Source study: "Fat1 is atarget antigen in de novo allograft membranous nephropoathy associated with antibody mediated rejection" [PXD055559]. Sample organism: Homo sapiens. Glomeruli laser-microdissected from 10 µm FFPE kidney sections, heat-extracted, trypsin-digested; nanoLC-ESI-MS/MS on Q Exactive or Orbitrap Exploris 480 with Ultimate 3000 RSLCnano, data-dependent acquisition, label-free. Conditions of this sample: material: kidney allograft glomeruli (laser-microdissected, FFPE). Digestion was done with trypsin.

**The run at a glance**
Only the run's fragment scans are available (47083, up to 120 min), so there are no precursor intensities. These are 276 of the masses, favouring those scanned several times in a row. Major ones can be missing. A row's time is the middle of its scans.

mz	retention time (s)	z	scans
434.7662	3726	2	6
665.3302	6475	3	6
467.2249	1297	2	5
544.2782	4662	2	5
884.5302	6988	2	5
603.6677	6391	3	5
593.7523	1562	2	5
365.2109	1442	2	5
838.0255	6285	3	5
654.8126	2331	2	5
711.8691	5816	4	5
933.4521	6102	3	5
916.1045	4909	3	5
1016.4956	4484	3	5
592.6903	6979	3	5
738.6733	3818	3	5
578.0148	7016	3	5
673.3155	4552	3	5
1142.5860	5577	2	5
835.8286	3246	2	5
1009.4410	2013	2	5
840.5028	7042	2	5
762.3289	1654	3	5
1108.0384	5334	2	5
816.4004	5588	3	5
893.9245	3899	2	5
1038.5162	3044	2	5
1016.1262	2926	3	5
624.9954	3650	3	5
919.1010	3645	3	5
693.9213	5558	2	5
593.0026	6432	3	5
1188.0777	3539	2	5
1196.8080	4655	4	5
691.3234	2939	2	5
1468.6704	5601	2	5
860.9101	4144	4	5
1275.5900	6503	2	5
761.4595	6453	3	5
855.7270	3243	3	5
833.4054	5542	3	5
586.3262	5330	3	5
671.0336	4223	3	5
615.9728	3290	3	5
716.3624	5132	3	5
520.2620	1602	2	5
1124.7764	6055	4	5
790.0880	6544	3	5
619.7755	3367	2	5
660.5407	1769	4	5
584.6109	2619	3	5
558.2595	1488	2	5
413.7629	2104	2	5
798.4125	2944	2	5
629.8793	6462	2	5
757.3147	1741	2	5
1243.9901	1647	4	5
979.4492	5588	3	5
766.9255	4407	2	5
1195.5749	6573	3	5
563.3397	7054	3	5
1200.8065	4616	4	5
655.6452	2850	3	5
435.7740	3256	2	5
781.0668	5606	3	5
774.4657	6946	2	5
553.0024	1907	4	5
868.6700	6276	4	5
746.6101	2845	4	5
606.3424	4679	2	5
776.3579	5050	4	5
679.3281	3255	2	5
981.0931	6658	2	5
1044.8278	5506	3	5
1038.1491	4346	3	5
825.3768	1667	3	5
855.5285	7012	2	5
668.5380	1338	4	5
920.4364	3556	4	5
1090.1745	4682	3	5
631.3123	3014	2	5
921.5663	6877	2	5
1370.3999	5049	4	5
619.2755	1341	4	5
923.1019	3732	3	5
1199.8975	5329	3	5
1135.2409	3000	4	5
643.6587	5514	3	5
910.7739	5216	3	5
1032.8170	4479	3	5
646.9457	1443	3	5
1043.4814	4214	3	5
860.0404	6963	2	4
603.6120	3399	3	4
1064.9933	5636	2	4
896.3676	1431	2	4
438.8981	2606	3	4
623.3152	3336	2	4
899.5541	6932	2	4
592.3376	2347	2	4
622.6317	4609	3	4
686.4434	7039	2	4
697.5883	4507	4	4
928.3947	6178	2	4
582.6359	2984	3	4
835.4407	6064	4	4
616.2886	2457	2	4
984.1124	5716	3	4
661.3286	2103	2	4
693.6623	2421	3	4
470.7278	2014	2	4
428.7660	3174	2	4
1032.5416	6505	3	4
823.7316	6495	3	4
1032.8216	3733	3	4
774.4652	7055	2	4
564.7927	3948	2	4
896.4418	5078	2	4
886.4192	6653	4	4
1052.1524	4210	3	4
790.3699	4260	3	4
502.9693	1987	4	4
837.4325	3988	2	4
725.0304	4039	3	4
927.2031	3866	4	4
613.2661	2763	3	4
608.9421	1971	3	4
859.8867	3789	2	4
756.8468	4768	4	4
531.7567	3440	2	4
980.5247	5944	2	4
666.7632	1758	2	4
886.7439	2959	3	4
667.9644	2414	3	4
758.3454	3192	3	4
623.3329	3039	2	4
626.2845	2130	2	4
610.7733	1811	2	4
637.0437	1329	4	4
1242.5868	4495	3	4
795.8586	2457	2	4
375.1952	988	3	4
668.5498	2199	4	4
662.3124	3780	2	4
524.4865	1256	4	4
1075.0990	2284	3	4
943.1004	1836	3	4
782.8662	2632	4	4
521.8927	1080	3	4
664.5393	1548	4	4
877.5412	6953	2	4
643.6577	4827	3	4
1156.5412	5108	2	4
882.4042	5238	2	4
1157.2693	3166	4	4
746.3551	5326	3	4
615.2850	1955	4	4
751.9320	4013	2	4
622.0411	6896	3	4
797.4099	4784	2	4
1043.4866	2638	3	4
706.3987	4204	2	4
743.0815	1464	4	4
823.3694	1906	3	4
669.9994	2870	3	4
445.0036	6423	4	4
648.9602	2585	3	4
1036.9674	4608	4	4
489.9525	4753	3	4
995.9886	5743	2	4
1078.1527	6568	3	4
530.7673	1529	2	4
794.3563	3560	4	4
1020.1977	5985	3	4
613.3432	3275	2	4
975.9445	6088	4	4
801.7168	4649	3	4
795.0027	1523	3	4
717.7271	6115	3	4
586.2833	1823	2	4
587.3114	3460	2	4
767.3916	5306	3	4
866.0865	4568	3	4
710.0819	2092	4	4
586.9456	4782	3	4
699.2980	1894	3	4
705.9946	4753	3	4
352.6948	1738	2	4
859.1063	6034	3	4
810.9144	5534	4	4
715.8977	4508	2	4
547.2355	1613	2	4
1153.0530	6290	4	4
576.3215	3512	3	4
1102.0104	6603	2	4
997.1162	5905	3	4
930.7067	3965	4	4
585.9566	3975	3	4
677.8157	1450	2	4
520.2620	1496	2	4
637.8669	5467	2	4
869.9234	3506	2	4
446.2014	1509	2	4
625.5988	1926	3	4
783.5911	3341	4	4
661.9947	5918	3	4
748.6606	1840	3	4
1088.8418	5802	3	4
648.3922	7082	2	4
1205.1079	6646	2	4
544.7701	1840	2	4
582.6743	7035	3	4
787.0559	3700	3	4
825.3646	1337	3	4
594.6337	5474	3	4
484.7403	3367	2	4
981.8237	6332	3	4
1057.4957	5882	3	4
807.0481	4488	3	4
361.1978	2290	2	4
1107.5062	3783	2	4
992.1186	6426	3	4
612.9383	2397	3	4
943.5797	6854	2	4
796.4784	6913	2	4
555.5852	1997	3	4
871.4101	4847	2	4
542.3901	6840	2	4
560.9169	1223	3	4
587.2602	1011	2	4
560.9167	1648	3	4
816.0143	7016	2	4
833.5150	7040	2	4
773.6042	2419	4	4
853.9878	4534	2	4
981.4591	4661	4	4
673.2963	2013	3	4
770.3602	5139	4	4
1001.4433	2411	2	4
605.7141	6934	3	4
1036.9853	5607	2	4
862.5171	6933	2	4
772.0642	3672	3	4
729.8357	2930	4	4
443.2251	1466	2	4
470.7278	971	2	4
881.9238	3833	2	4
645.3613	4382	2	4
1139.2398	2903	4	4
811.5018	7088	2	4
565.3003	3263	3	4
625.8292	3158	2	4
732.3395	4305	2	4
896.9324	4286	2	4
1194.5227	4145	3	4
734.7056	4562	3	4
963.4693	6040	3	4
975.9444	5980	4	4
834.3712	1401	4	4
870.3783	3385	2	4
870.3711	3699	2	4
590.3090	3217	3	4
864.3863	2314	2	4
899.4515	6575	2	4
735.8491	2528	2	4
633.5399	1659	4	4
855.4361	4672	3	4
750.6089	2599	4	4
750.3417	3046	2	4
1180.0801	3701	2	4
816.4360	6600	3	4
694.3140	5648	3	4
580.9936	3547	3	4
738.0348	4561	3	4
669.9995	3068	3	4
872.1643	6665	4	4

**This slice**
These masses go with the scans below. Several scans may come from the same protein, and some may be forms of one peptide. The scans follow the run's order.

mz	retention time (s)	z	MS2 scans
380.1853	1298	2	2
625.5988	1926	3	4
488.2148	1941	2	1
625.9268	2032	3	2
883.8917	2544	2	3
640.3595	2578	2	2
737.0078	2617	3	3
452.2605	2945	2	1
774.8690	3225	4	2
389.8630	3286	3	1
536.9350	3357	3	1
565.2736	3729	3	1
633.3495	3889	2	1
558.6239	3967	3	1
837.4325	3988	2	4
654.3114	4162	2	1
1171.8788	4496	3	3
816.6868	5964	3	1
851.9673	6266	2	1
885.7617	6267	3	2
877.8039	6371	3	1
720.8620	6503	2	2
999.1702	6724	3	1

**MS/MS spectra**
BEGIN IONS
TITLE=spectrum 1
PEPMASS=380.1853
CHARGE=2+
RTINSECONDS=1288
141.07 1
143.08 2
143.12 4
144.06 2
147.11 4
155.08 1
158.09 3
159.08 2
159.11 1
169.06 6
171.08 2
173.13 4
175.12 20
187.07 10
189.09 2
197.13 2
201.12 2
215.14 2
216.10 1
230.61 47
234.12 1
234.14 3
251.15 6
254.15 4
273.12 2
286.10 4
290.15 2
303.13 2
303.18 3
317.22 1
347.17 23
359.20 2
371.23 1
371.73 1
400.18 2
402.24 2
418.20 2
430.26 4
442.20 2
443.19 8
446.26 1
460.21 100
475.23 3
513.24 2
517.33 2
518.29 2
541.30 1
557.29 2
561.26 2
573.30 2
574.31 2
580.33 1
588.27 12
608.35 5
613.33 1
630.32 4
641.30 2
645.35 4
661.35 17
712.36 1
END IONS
Matches:
* EGLP(ox)GDR, 0.90
Interpreted peaks: y1 at 175.12; y2 at 290.15; y3 at 347.17; y4 at 460.21; y4++ at 230.61; y5 at 573.30; y6 at 630.32; b2 at 187.07; y1-NH3 at 158.09; y2-NH3 at 273.12; y4-H2O at 442.20; y4-NH3 at 443.19; b2-H2O at 169.06; a2 at 159.08; internal P(ox)G-CO at 143.08; internal P(ox)G at 171.08; internal P(ox)GD at 286.10

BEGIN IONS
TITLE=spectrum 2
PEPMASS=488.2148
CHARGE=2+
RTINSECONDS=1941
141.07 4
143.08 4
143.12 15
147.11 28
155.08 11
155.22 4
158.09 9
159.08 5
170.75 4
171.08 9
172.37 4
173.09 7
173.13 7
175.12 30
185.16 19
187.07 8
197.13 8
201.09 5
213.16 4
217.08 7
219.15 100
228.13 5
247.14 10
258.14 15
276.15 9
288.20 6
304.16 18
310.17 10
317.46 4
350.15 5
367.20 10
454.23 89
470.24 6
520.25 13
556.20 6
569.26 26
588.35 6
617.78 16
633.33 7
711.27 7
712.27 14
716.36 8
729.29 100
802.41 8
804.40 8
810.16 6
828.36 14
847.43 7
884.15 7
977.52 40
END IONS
Matches:
* FVC(cam)N(deam)SGYK, 0.99
Interpreted peaks: y1 at 147.11; y2 at 310.17; y3 at 367.20; y4 at 454.23; y5 at 569.26; y6 at 729.29; y7 at 828.36; b2 at 247.14; y6-H2O at 711.27; y6-NH3 at 712.27; a2 at 219.15

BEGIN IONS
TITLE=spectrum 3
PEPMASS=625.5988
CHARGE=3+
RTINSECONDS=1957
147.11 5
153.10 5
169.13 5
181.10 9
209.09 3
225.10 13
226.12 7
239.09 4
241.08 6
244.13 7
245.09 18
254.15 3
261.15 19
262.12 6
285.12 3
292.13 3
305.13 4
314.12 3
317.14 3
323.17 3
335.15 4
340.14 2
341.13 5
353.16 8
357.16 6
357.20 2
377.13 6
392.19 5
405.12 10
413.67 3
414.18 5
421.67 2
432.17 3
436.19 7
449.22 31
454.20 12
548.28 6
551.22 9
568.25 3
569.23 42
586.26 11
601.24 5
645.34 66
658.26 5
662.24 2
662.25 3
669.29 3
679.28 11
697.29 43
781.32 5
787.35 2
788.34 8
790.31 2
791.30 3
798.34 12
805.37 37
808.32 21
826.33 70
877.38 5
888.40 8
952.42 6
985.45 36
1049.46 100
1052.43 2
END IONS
Matches:
* HSQTDQEPM(ox)C(cam)PVGMNK, 0.99
Interpreted peaks: y1 at 147.11; y2 at 261.15; y3 at 392.19; y4 at 449.22; y5 at 548.28; y6 at 645.34; y6++ at 323.17; y7 at 805.37; y9 at 1049.46; b2 at 225.10; b3 at 353.16; b4 at 454.20; b5 at 569.23; b5++ at 285.12; b6 at 697.29; b7 at 826.33; b7++ at 413.67; y2-NH3 at 244.13; y7-NH3 at 788.34; y8-CH4SO at 888.40; y9-CH4SO at 985.45; b3-H2O at 335.15; b4-H2O at 436.19; b5-H2O at 551.22; b6-H2O at 679.28; b6-H2O++ at 340.14; b7-H2O at 808.32; a6 at 669.29; a7 at 798.34; internal PM(ox) at 245.09; internal PVG at 254.15; internal C(cam)PV at 357.16; internal PM(ox)C(cam) at 405.12; internal SQTD at 432.17; internal PM(ox)C(cam)PV at 601.24; internal PM(ox)C(cam)PVG at 658.26

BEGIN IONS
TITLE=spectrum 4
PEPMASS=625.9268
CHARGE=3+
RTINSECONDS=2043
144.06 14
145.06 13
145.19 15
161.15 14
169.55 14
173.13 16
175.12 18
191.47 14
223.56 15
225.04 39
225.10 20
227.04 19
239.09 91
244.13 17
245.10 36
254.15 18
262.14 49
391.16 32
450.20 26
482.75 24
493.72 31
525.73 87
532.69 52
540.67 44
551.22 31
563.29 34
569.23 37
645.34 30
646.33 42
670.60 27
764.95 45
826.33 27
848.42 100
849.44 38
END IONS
Against scan 3, the neutral mass is about 0.98 Da heavier. Shared peaks include scan 3's b2, b5 and b7. Moved by the same mass: scan 3's y2 to 262.14, y4 to 450.20, y6 to 646.33.
Matches:
* HSQTDQEPM(ox)C(cam)PVGMN(deam)K, 0.70
* HSQTDQEP(ox)MC(cam)PVGMN(deam)K, 0.15
The peaks do not settle the modification site.
Interpreted peaks under the best match: y2 at 262.14; y4 at 450.20; y6 at 646.33; y9++ at 525.73; b2 at 225.10; b5 at 569.23; b7 at 826.33; y2-H2O at 244.13; y9-CH4SO++ at 493.72; internal PVG at 254.15

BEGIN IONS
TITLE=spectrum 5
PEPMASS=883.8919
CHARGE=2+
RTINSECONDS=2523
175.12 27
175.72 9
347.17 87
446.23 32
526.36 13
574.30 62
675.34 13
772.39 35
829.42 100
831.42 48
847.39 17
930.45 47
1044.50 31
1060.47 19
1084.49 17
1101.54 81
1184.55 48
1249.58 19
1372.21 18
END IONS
Matches:
* GEQGFM(ox)GNTGPTGAVGDR, 0.99
Interpreted peaks: y1 at 175.12; y3 at 347.17; y4 at 446.23; y6 at 574.30; y7 at 675.34; y8 at 772.39; y9 at 829.42; y10 at 930.45; y11 at 1044.50; y12 at 1101.54; y12-NH3 at 1084.49

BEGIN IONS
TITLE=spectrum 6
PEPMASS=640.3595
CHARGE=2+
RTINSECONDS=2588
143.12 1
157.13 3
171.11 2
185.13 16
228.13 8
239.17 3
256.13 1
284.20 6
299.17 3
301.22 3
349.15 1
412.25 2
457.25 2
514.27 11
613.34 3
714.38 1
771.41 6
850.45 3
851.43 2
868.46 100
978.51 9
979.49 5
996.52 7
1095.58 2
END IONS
Matches:
* IAVQPGTVGPQGR, 0.99
Interpreted peaks: y4 at 457.25; y5 at 514.27; y6 at 613.34; y7 at 714.38; y8 at 771.41; y9 at 868.46; y10 at 996.52; b2 at 185.13; b3 at 284.20; b4 at 412.25; y9-H2O at 850.45; y9-NH3 at 851.43; y10-H2O at 978.51; y10-NH3 at 979.49; a2 at 157.13; internal AV-CO at 143.12; internal AV at 171.11; internal VQ at 228.13; internal PGT at 256.13; internal AVQ at 299.17

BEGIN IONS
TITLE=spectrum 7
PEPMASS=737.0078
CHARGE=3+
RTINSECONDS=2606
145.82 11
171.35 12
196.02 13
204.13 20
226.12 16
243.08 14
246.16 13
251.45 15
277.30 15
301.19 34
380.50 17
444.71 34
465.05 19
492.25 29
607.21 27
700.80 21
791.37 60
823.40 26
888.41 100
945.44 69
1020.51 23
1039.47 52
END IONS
Matches:
* RGPP(ox)GAP(ox)GEMGPQGPP(ox)GEP(ox)GFR, 0.25
Interpreted peaks: y4 at 492.25; y7 at 791.37; y8 at 888.41; y8++ at 444.71; y9 at 945.44; b11 at 1039.47; internal PQ at 226.12

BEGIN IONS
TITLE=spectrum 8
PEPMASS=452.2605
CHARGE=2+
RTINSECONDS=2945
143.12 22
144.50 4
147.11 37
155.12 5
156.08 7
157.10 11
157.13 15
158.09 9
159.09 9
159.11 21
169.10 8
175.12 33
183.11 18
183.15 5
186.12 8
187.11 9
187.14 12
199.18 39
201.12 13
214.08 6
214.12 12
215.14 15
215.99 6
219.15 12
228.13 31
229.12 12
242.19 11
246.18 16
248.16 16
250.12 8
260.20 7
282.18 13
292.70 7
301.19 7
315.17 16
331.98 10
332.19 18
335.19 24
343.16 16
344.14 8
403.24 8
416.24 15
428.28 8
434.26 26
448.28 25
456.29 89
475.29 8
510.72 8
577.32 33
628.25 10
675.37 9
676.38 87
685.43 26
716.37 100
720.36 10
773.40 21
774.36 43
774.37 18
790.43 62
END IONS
Matches:
* INVELSTK, 0.99
Interpreted peaks: y1 at 147.11; y2 at 248.16; y3 at 335.19; y4 at 448.28; y5 at 577.32; y6 at 676.38; y7 at 790.43; b2 at 228.13; y7-NH3 at 773.40; internal NVE at 343.16

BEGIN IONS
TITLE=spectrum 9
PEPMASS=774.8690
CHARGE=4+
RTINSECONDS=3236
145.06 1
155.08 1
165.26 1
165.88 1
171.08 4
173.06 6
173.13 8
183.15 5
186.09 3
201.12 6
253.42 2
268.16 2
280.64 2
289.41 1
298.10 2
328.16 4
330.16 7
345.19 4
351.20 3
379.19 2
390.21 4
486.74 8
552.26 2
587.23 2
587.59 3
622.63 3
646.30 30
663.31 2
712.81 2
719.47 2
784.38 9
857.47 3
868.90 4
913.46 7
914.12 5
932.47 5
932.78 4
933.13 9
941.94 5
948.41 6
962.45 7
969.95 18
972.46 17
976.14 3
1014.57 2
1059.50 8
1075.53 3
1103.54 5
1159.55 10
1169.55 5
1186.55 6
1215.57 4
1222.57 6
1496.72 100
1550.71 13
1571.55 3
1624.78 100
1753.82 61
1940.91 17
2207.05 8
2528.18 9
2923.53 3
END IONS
Matches: no reliable match

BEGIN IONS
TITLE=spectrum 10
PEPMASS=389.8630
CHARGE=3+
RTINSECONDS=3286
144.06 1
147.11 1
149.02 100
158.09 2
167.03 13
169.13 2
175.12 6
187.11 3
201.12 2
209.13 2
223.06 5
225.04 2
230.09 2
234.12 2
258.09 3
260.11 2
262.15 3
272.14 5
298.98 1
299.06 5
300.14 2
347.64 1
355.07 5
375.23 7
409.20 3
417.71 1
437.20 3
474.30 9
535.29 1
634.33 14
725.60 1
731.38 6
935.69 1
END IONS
Matches:
* (+26)-C(cam)LHPC(cam)VISR, 0.85
Interpreted peaks: y1 at 175.12; y2 at 262.15; y3 at 375.23; y4 at 474.30; y5 at 634.33; y6 at 731.38; b2 at 300.14; b3 at 437.20; b5++ at 347.64; y1-NH3 at 158.09; a2 at 272.14; a3 at 409.20

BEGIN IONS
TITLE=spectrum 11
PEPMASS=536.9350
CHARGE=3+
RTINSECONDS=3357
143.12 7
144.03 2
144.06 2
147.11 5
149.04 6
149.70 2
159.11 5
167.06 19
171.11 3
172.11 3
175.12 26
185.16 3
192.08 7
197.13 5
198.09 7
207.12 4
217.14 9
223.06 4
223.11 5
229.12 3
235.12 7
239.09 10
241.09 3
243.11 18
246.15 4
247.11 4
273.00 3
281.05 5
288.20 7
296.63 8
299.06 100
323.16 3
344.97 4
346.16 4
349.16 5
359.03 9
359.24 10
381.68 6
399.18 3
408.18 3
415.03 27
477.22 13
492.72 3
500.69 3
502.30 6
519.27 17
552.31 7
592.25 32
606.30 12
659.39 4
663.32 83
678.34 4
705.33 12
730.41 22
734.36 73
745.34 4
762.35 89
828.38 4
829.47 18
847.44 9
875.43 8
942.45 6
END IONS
Matches:
* (+26)-AHNQDLGLAGSC(cam)LAR, 0.90
Interpreted peaks: y1 at 175.12; y2 at 246.15; y3 at 359.24; y4 at 519.27; y5 at 606.30; y6 at 663.32; y7 at 734.36; y8 at 847.44; b2 at 235.12; b3 at 349.16; b4 at 477.22; b5 at 592.25; b5++ at 296.63; b6 at 705.33; b7 at 762.35; b7++ at 381.68; b8 at 875.43; y6-H2O++ at 323.16; b7-NH3 at 745.34; a2 at 207.12; internal LG-CO at 143.12; internal LG at 171.11; internal DL at 229.12; internal NQ at 243.11

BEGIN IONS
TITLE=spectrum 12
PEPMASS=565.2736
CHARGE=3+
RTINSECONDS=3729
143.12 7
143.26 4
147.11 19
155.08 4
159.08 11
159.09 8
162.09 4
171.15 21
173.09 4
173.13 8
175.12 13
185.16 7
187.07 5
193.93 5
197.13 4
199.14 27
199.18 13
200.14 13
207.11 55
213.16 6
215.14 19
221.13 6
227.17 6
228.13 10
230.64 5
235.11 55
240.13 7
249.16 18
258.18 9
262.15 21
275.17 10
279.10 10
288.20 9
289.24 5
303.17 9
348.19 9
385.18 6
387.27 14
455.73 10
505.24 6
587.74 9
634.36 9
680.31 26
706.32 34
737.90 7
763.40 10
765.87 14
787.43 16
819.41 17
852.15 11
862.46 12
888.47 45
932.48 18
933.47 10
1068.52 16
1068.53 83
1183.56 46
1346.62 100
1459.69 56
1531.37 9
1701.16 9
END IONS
Matches:
* YALYDASFETK(me)ESR, 0.70
* YALYDASFETKE(me)SR, 0.15
The peaks do not settle the modification site.
Interpreted peaks under the best match: y1 at 175.12; y2 at 262.15; y5 at 634.36; y6 at 763.40; y7++ at 455.73; y9 at 1068.53; y10 at 1183.56; y11 at 1346.62; y12 at 1459.69; y13++ at 765.87; b2 at 235.11; b3 at 348.19; a2 at 207.11; internal AS at 159.08; internal DA at 187.07; internal YD at 279.10

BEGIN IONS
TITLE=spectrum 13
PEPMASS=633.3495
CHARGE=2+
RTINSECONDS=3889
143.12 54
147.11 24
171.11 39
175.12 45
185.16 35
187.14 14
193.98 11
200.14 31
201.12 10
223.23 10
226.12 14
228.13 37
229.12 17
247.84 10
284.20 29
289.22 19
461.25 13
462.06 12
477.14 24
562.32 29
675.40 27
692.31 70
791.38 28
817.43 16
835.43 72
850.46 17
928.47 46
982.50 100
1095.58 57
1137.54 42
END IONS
Matches:
* AVIFC(cam)LSADK(me)K, 0.75
* AVIFC(cam)LSADKK(me), 0.10
The peaks do not settle the modification site.
Interpreted peaks under the best match: y1 at 147.11; y2 at 289.22; y5 at 562.32; y6 at 675.40; y7 at 835.43; y8 at 982.50; y9 at 1095.58; b2 at 171.11; b3 at 284.20; y7-H2O at 817.43; a2 at 143.12; internal LS at 201.12

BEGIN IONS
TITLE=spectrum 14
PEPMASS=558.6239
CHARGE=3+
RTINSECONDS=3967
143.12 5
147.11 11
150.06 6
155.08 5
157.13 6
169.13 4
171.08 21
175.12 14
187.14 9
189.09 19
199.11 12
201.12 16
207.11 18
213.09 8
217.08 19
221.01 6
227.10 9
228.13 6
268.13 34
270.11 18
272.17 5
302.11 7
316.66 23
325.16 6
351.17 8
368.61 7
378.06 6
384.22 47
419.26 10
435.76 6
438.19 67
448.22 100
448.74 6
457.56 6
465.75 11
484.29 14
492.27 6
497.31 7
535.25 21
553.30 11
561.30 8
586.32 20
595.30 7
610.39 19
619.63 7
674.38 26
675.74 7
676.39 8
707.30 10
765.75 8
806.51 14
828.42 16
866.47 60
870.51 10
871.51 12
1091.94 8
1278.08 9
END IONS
Matches:
* GDP(ox)GPP(ox)GPPPVILPGM(ox)K, 0.30
* GDP(ox)GPP(ox)GPPPVILP(ox)GMK, 0.20
* GDPGPP(ox)GP(ox)PPVILPGM(ox)K, 0.05
* GDPGP(ox)P(ox)GPPPVILPGM(ox)K, 0.05
The peaks do not settle the modification site.
Interpreted peaks under the best match: y1 at 147.11; y3 at 351.17; y4 at 448.22; y5 at 561.30; y6 at 674.38; y8 at 870.51; y8++ at 435.76; y9++ at 484.29; b8 at 707.30; y4-CH4SO at 384.22; y5-CH4SO at 497.31; y6-CH4SO at 610.39; y8-CH4SO at 806.51; internal P(ox)GP at 268.13; internal PGM(ox) at 302.11; internal P(ox)GPP(ox)G at 438.19; internal P(ox)GPP(ox)GP at 535.25

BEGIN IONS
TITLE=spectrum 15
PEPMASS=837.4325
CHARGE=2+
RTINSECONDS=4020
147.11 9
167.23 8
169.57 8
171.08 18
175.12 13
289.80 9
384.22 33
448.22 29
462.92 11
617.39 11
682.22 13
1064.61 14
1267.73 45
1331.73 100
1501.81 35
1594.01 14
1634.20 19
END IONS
Matches:
* GDP(ox)GPP(ox)GPPPVILP(ox)GMK, 0.35
Interpreted peaks: y1 at 147.11; y4 at 448.22; y10 at 1064.61; y13 at 1331.73; y15 at 1501.81; internal P(ox)G at 171.08; internal PPPVIL at 617.39

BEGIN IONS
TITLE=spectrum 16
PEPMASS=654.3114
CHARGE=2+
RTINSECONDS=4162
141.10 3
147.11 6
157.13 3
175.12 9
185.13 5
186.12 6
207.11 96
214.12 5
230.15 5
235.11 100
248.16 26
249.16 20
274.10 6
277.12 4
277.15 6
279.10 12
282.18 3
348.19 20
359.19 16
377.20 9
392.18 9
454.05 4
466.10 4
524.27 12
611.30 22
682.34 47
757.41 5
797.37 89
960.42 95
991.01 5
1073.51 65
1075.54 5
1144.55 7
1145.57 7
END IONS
Matches:
* YALYDASFETK, 0.99
Interpreted peaks: y1 at 147.11; y2 at 248.16; y3 at 377.20; y4 at 524.27; y5 at 611.30; y6 at 682.34; y7 at 797.37; y8 at 960.42; y9 at 1073.51; y10 at 1144.55; b2 at 235.11; b3 at 348.19; y2-H2O at 230.15; y3-H2O at 359.19; a2 at 207.11; internal AL-CO at 157.13; internal AL at 185.13; internal LY-CO at 249.16; internal DAS at 274.10; internal FE at 277.12; internal LY at 277.15; internal YD at 279.10; internal LYD at 392.18

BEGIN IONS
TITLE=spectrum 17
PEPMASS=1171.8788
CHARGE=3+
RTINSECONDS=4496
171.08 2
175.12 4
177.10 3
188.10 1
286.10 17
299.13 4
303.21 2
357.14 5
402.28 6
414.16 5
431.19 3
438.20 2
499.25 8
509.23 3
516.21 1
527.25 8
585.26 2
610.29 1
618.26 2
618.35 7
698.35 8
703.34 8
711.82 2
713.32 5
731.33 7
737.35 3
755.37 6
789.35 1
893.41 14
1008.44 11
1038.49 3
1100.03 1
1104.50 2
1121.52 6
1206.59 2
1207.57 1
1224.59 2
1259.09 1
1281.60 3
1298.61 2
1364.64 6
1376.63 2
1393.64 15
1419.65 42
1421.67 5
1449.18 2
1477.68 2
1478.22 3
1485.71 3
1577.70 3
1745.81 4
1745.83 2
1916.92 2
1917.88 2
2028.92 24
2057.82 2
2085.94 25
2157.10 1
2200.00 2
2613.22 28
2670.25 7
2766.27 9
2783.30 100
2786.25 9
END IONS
Matches:
* GFP(ox)GDAGLP(ox)GPP(ox)GFLGP(ox)P(ox)GPAGTP(ox)GQIDC(cam)DTDVKR, 0.65
Interpreted peaks: y1 at 175.12; y2 at 303.21; y3 at 402.28; y5 at 618.35; y7 at 893.41; y8 at 1008.44; y9 at 1121.52; y12 at 1419.65; y14 at 1577.70; y14++ at 789.35; y16 at 1745.81; y19 at 2028.92; y20 at 2085.94; y21++ at 1100.03; y25 at 2613.22; y26 at 2670.25; y27 at 2783.30; b7 at 618.26; b8 at 731.33; b16 at 1485.71; y9-NH3 at 1104.50; y25-NH3++ at 1298.61; y27-NH3 at 2766.27; b8-H2O at 713.32; a2 at 177.10; a8 at 703.34; internal P(ox)G at 171.08; internal P(ox)GD at 286.10; internal P(ox)GQ at 299.13; internal P(ox)GDA at 357.14; internal P(ox)GDAG at 414.16; internal P(ox)GPP(ox)G at 438.20; internal P(ox)P(ox)GPAG at 509.23; internal P(ox)GQID at 527.25; internal P(ox)GPP(ox)GF at 585.26

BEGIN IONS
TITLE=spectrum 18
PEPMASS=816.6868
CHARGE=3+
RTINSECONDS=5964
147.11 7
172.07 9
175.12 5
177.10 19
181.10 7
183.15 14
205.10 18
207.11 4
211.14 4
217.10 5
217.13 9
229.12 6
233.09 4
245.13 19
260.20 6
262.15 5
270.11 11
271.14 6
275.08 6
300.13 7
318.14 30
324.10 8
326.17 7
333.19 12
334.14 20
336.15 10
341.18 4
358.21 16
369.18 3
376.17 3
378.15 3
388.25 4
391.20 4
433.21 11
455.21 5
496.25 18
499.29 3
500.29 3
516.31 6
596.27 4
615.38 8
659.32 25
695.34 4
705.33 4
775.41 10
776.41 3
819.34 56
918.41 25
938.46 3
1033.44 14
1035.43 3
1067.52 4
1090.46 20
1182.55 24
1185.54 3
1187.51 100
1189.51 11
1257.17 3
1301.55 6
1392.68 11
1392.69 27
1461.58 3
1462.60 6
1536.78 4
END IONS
Matches:
* FSTMPFLYC(cam)NPGDVC(cam)YYASR, 0.99
Interpreted peaks: y1 at 175.12; y2 at 262.15; y3 at 333.19; y4 at 496.25; y5 at 659.32; y6 at 819.34; y7 at 918.41; y8 at 1033.44; y9 at 1090.46; y10 at 1187.51; y11 at 1301.55; y12 at 1461.58; b3 at 336.15; b2-H2O at 217.10; b3-H2O at 318.14; a2 at 207.11; internal PF-CO at 217.13; internal TM at 233.09; internal PF at 245.13; internal PGD at 270.11; internal C(cam)N at 275.08; internal YC(cam) at 324.10; internal PFL at 358.21; internal PGDV at 369.18

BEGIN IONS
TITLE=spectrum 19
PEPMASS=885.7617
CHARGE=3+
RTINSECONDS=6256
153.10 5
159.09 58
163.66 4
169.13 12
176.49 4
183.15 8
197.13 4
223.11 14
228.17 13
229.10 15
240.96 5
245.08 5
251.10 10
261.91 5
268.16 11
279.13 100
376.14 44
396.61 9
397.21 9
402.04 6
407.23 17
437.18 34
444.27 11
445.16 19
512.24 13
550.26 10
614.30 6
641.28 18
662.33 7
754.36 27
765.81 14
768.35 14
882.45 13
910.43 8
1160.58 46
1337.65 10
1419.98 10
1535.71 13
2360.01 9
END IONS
Matches:
* SYWLSTTAPLPMM(ox)PVAEDEIKPY, 0.40
* SYWLSTTAPLPM(ox)MPVAEDEIKPY, 0.25
* SYWLSTTAPLP(ox)MMPVAEDEIKPY, 0.20
The peaks do not settle the modification site.
Interpreted peaks under the best match: y2 at 279.13; y3 at 407.23; y10 at 1160.58; y13 at 1535.71; y13++ at 768.35; b2 at 251.10; b3 at 437.18; b4 at 550.26; b8 at 910.43; a2 at 223.11; internal PV-CO at 169.13; internal PV at 197.13; internal PM at 229.10; internal ED at 245.08; internal PVA at 268.16; internal PMM(ox) at 376.14; internal PVAE at 397.21; internal AEDE at 445.16; internal PVAED at 512.24; internal PVAEDE at 641.28; imm. W at 159.09

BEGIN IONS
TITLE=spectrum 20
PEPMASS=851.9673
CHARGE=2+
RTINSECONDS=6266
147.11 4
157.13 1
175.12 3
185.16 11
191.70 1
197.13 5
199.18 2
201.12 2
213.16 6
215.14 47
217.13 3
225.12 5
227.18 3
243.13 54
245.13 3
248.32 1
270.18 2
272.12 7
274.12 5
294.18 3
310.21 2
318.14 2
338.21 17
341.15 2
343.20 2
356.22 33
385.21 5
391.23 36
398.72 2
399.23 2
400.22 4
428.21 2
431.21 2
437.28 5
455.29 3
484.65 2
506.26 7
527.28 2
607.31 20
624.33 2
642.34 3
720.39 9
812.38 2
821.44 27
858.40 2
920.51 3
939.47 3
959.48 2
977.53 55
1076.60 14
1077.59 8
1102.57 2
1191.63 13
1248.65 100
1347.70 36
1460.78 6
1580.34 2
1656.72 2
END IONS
Matches:
* EILVGDVGVTITDPFK, 0.99
Interpreted peaks: y1 at 147.11; y2 at 294.18; y3 at 391.23; y4 at 506.26; y5 at 607.31; y6 at 720.39; y7 at 821.44; y8 at 920.51; y9 at 977.53; y10 at 1076.60; y11 at 1191.63; y12 at 1248.65; y13 at 1347.70; b2 at 243.13; b3 at 356.22; b4 at 455.29; b2-H2O at 225.12; b3-H2O at 338.21; b4-H2O at 437.28; a2 at 215.14; internal LV-CO at 185.16; internal IL-CO at 199.18; internal VT at 201.12; internal LV at 213.16; internal PF-CO at 217.13; internal IL at 227.18; internal PF at 245.13; internal LVG at 270.18; internal VGD at 272.12; internal LVGD at 385.21; internal TITD at 431.21

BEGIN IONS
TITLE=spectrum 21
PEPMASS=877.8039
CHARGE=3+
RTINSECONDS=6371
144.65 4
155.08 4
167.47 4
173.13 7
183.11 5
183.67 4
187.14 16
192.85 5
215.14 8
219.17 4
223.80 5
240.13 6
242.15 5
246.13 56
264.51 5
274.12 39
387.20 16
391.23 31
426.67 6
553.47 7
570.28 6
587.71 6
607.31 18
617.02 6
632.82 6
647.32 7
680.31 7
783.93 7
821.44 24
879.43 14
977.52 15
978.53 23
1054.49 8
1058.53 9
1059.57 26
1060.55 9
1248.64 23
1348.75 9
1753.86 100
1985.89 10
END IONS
Compared with scan 20, this peptide measures about 928.47 Da heavier. The peaks in common include scan 20's y3, y5, y7, y9 and y12.
Matches:
* C(cam)IIVEEGKEILVGDVGVTITDPFK, 0.90
Interpreted peaks: y3 at 391.23; y5 at 607.31; y7 at 821.44; y9 at 977.52; y12 at 1248.64; b2 at 274.12; b3 at 387.20; b9 at 1058.53; y10-NH3 at 1059.57; a2 at 246.13; internal TI-CO at 187.14; internal TI at 215.14

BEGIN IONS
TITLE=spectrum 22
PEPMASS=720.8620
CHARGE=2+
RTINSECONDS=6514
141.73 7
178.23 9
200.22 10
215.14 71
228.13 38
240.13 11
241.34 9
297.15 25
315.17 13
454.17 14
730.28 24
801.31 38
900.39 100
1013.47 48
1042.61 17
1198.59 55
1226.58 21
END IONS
Matches:
* LGGSLIVAFEGC(cam)PV with a sodium ion in place of a proton (+21.982 Da); the site is not settled, 0.90
Interpreted peaks: y2 at 215.14; y6 at 730.28; y7 at 801.31; y8 at 900.39; y9 at 1013.47; b3 at 228.13; b4 at 315.17; b12 at 1226.58; b4-H2O at 297.15; a12 at 1198.59

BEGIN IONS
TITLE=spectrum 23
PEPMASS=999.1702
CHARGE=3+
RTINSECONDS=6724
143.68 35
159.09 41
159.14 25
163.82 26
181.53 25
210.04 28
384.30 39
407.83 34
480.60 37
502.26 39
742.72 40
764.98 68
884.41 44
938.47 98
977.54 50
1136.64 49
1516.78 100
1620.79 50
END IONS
Matches:
* SYWLSTTAPLPMMPVAEDEIKPYISR, 0.60
Interpreted peaks: y13 at 1516.78; y16++ at 938.47; imm. W at 159.09

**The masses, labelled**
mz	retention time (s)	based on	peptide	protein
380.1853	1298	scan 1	EGLP(ox)GDR	COL4A2
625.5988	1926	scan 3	HSQTDQEPM(ox)C(cam)PVGMNK	COL4A2
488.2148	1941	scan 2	FVC(cam)N(deam)SGYK	CFH
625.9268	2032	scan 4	HSQTDQEPM(ox)C(cam)PVGMN(deam)K (site uncertain)	COL4A2
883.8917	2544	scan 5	GEQGFM(ox)GNTGPTGAVGDR	COL4A2
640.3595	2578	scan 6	IAVQPGTVGPQGR	COL4A2
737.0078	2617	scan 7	RGPP(ox)GAP(ox)GEMGPQGPP(ox)GEP(ox)GFR (only a guess)	COL4A2, if the peptide is right
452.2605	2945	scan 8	INVELSTK	RBM14
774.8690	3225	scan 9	unassigned	-
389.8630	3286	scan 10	(+26)-C(cam)LHPC(cam)VISR	CFH (or a close relative)
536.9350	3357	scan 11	(+26)-AHNQDLGLAGSC(cam)LAR	COL4A2
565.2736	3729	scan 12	YALYDASFETK(me)ESR (site uncertain)	DSTN
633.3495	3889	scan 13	AVIFC(cam)LSADK(me)K (site uncertain)	DSTN
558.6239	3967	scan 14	GDP(ox)GPP(ox)GPPPVILPGM(ox)K (only a guess)	COL4A2, if the peptide is right
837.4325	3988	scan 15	GDP(ox)GPP(ox)GPPPVILP(ox)GMK (only a guess)	COL4A2, if the peptide is right
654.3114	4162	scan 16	YALYDASFETK	DSTN
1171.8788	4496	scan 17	GFP(ox)GDAGLP(ox)GPP(ox)GFLGP(ox)P(ox)GPAGTP(ox)GQIDC(cam)DTDVKR (uncertain)	COL4A2, if the peptide is right
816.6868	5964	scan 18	FSTMPFLYC(cam)NPGDVC(cam)YYASR	COL4A2
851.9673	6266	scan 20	EILVGDVGVTITDPFK	DSTN
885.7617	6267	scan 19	SYWLSTTAPLPMM(ox)PVAEDEIKPY (site uncertain)	COL4A2
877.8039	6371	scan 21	C(cam)IIVEEGKEILVGDVGVTITDPFK	DSTN
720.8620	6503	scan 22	LGGSLIVAFEGC(cam)PV and a sodium ion in place of a proton (+21.982 Da), position not fixed by the fragments	DSTN
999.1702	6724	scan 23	SYWLSTTAPLPMMPVAEDEIKPYISR (uncertain)	COL4A2, if the peptide is right

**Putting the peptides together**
- Scans 1, 3, 4, 5, 6, 11, 18 and 19: 7 peptides of Collagen alpha-2(IV) chain (COL4A2, P08572). These scans cover residues 862-868, 1350-1367, 1397-1409, 1495-1510, 1526-1560 and 1564-1586 of its 1712 residues. Scans 7, 14, 15, 17 and 23 may belong here too.
- Scans 2 and 10: 2 peptides of Complement factor H (CFH, P08603). These scans cover residues 176-183 and 1163-1171 of its 1231 residues. 1 of the peptides could also come from a close relative.
- Scans 12, 13, 16, 20, 21 and 22: 6 peptides of Destrin (DSTN, P60981). These scans cover residues 35-69, 82-95 and 152-165 of its 165 residues.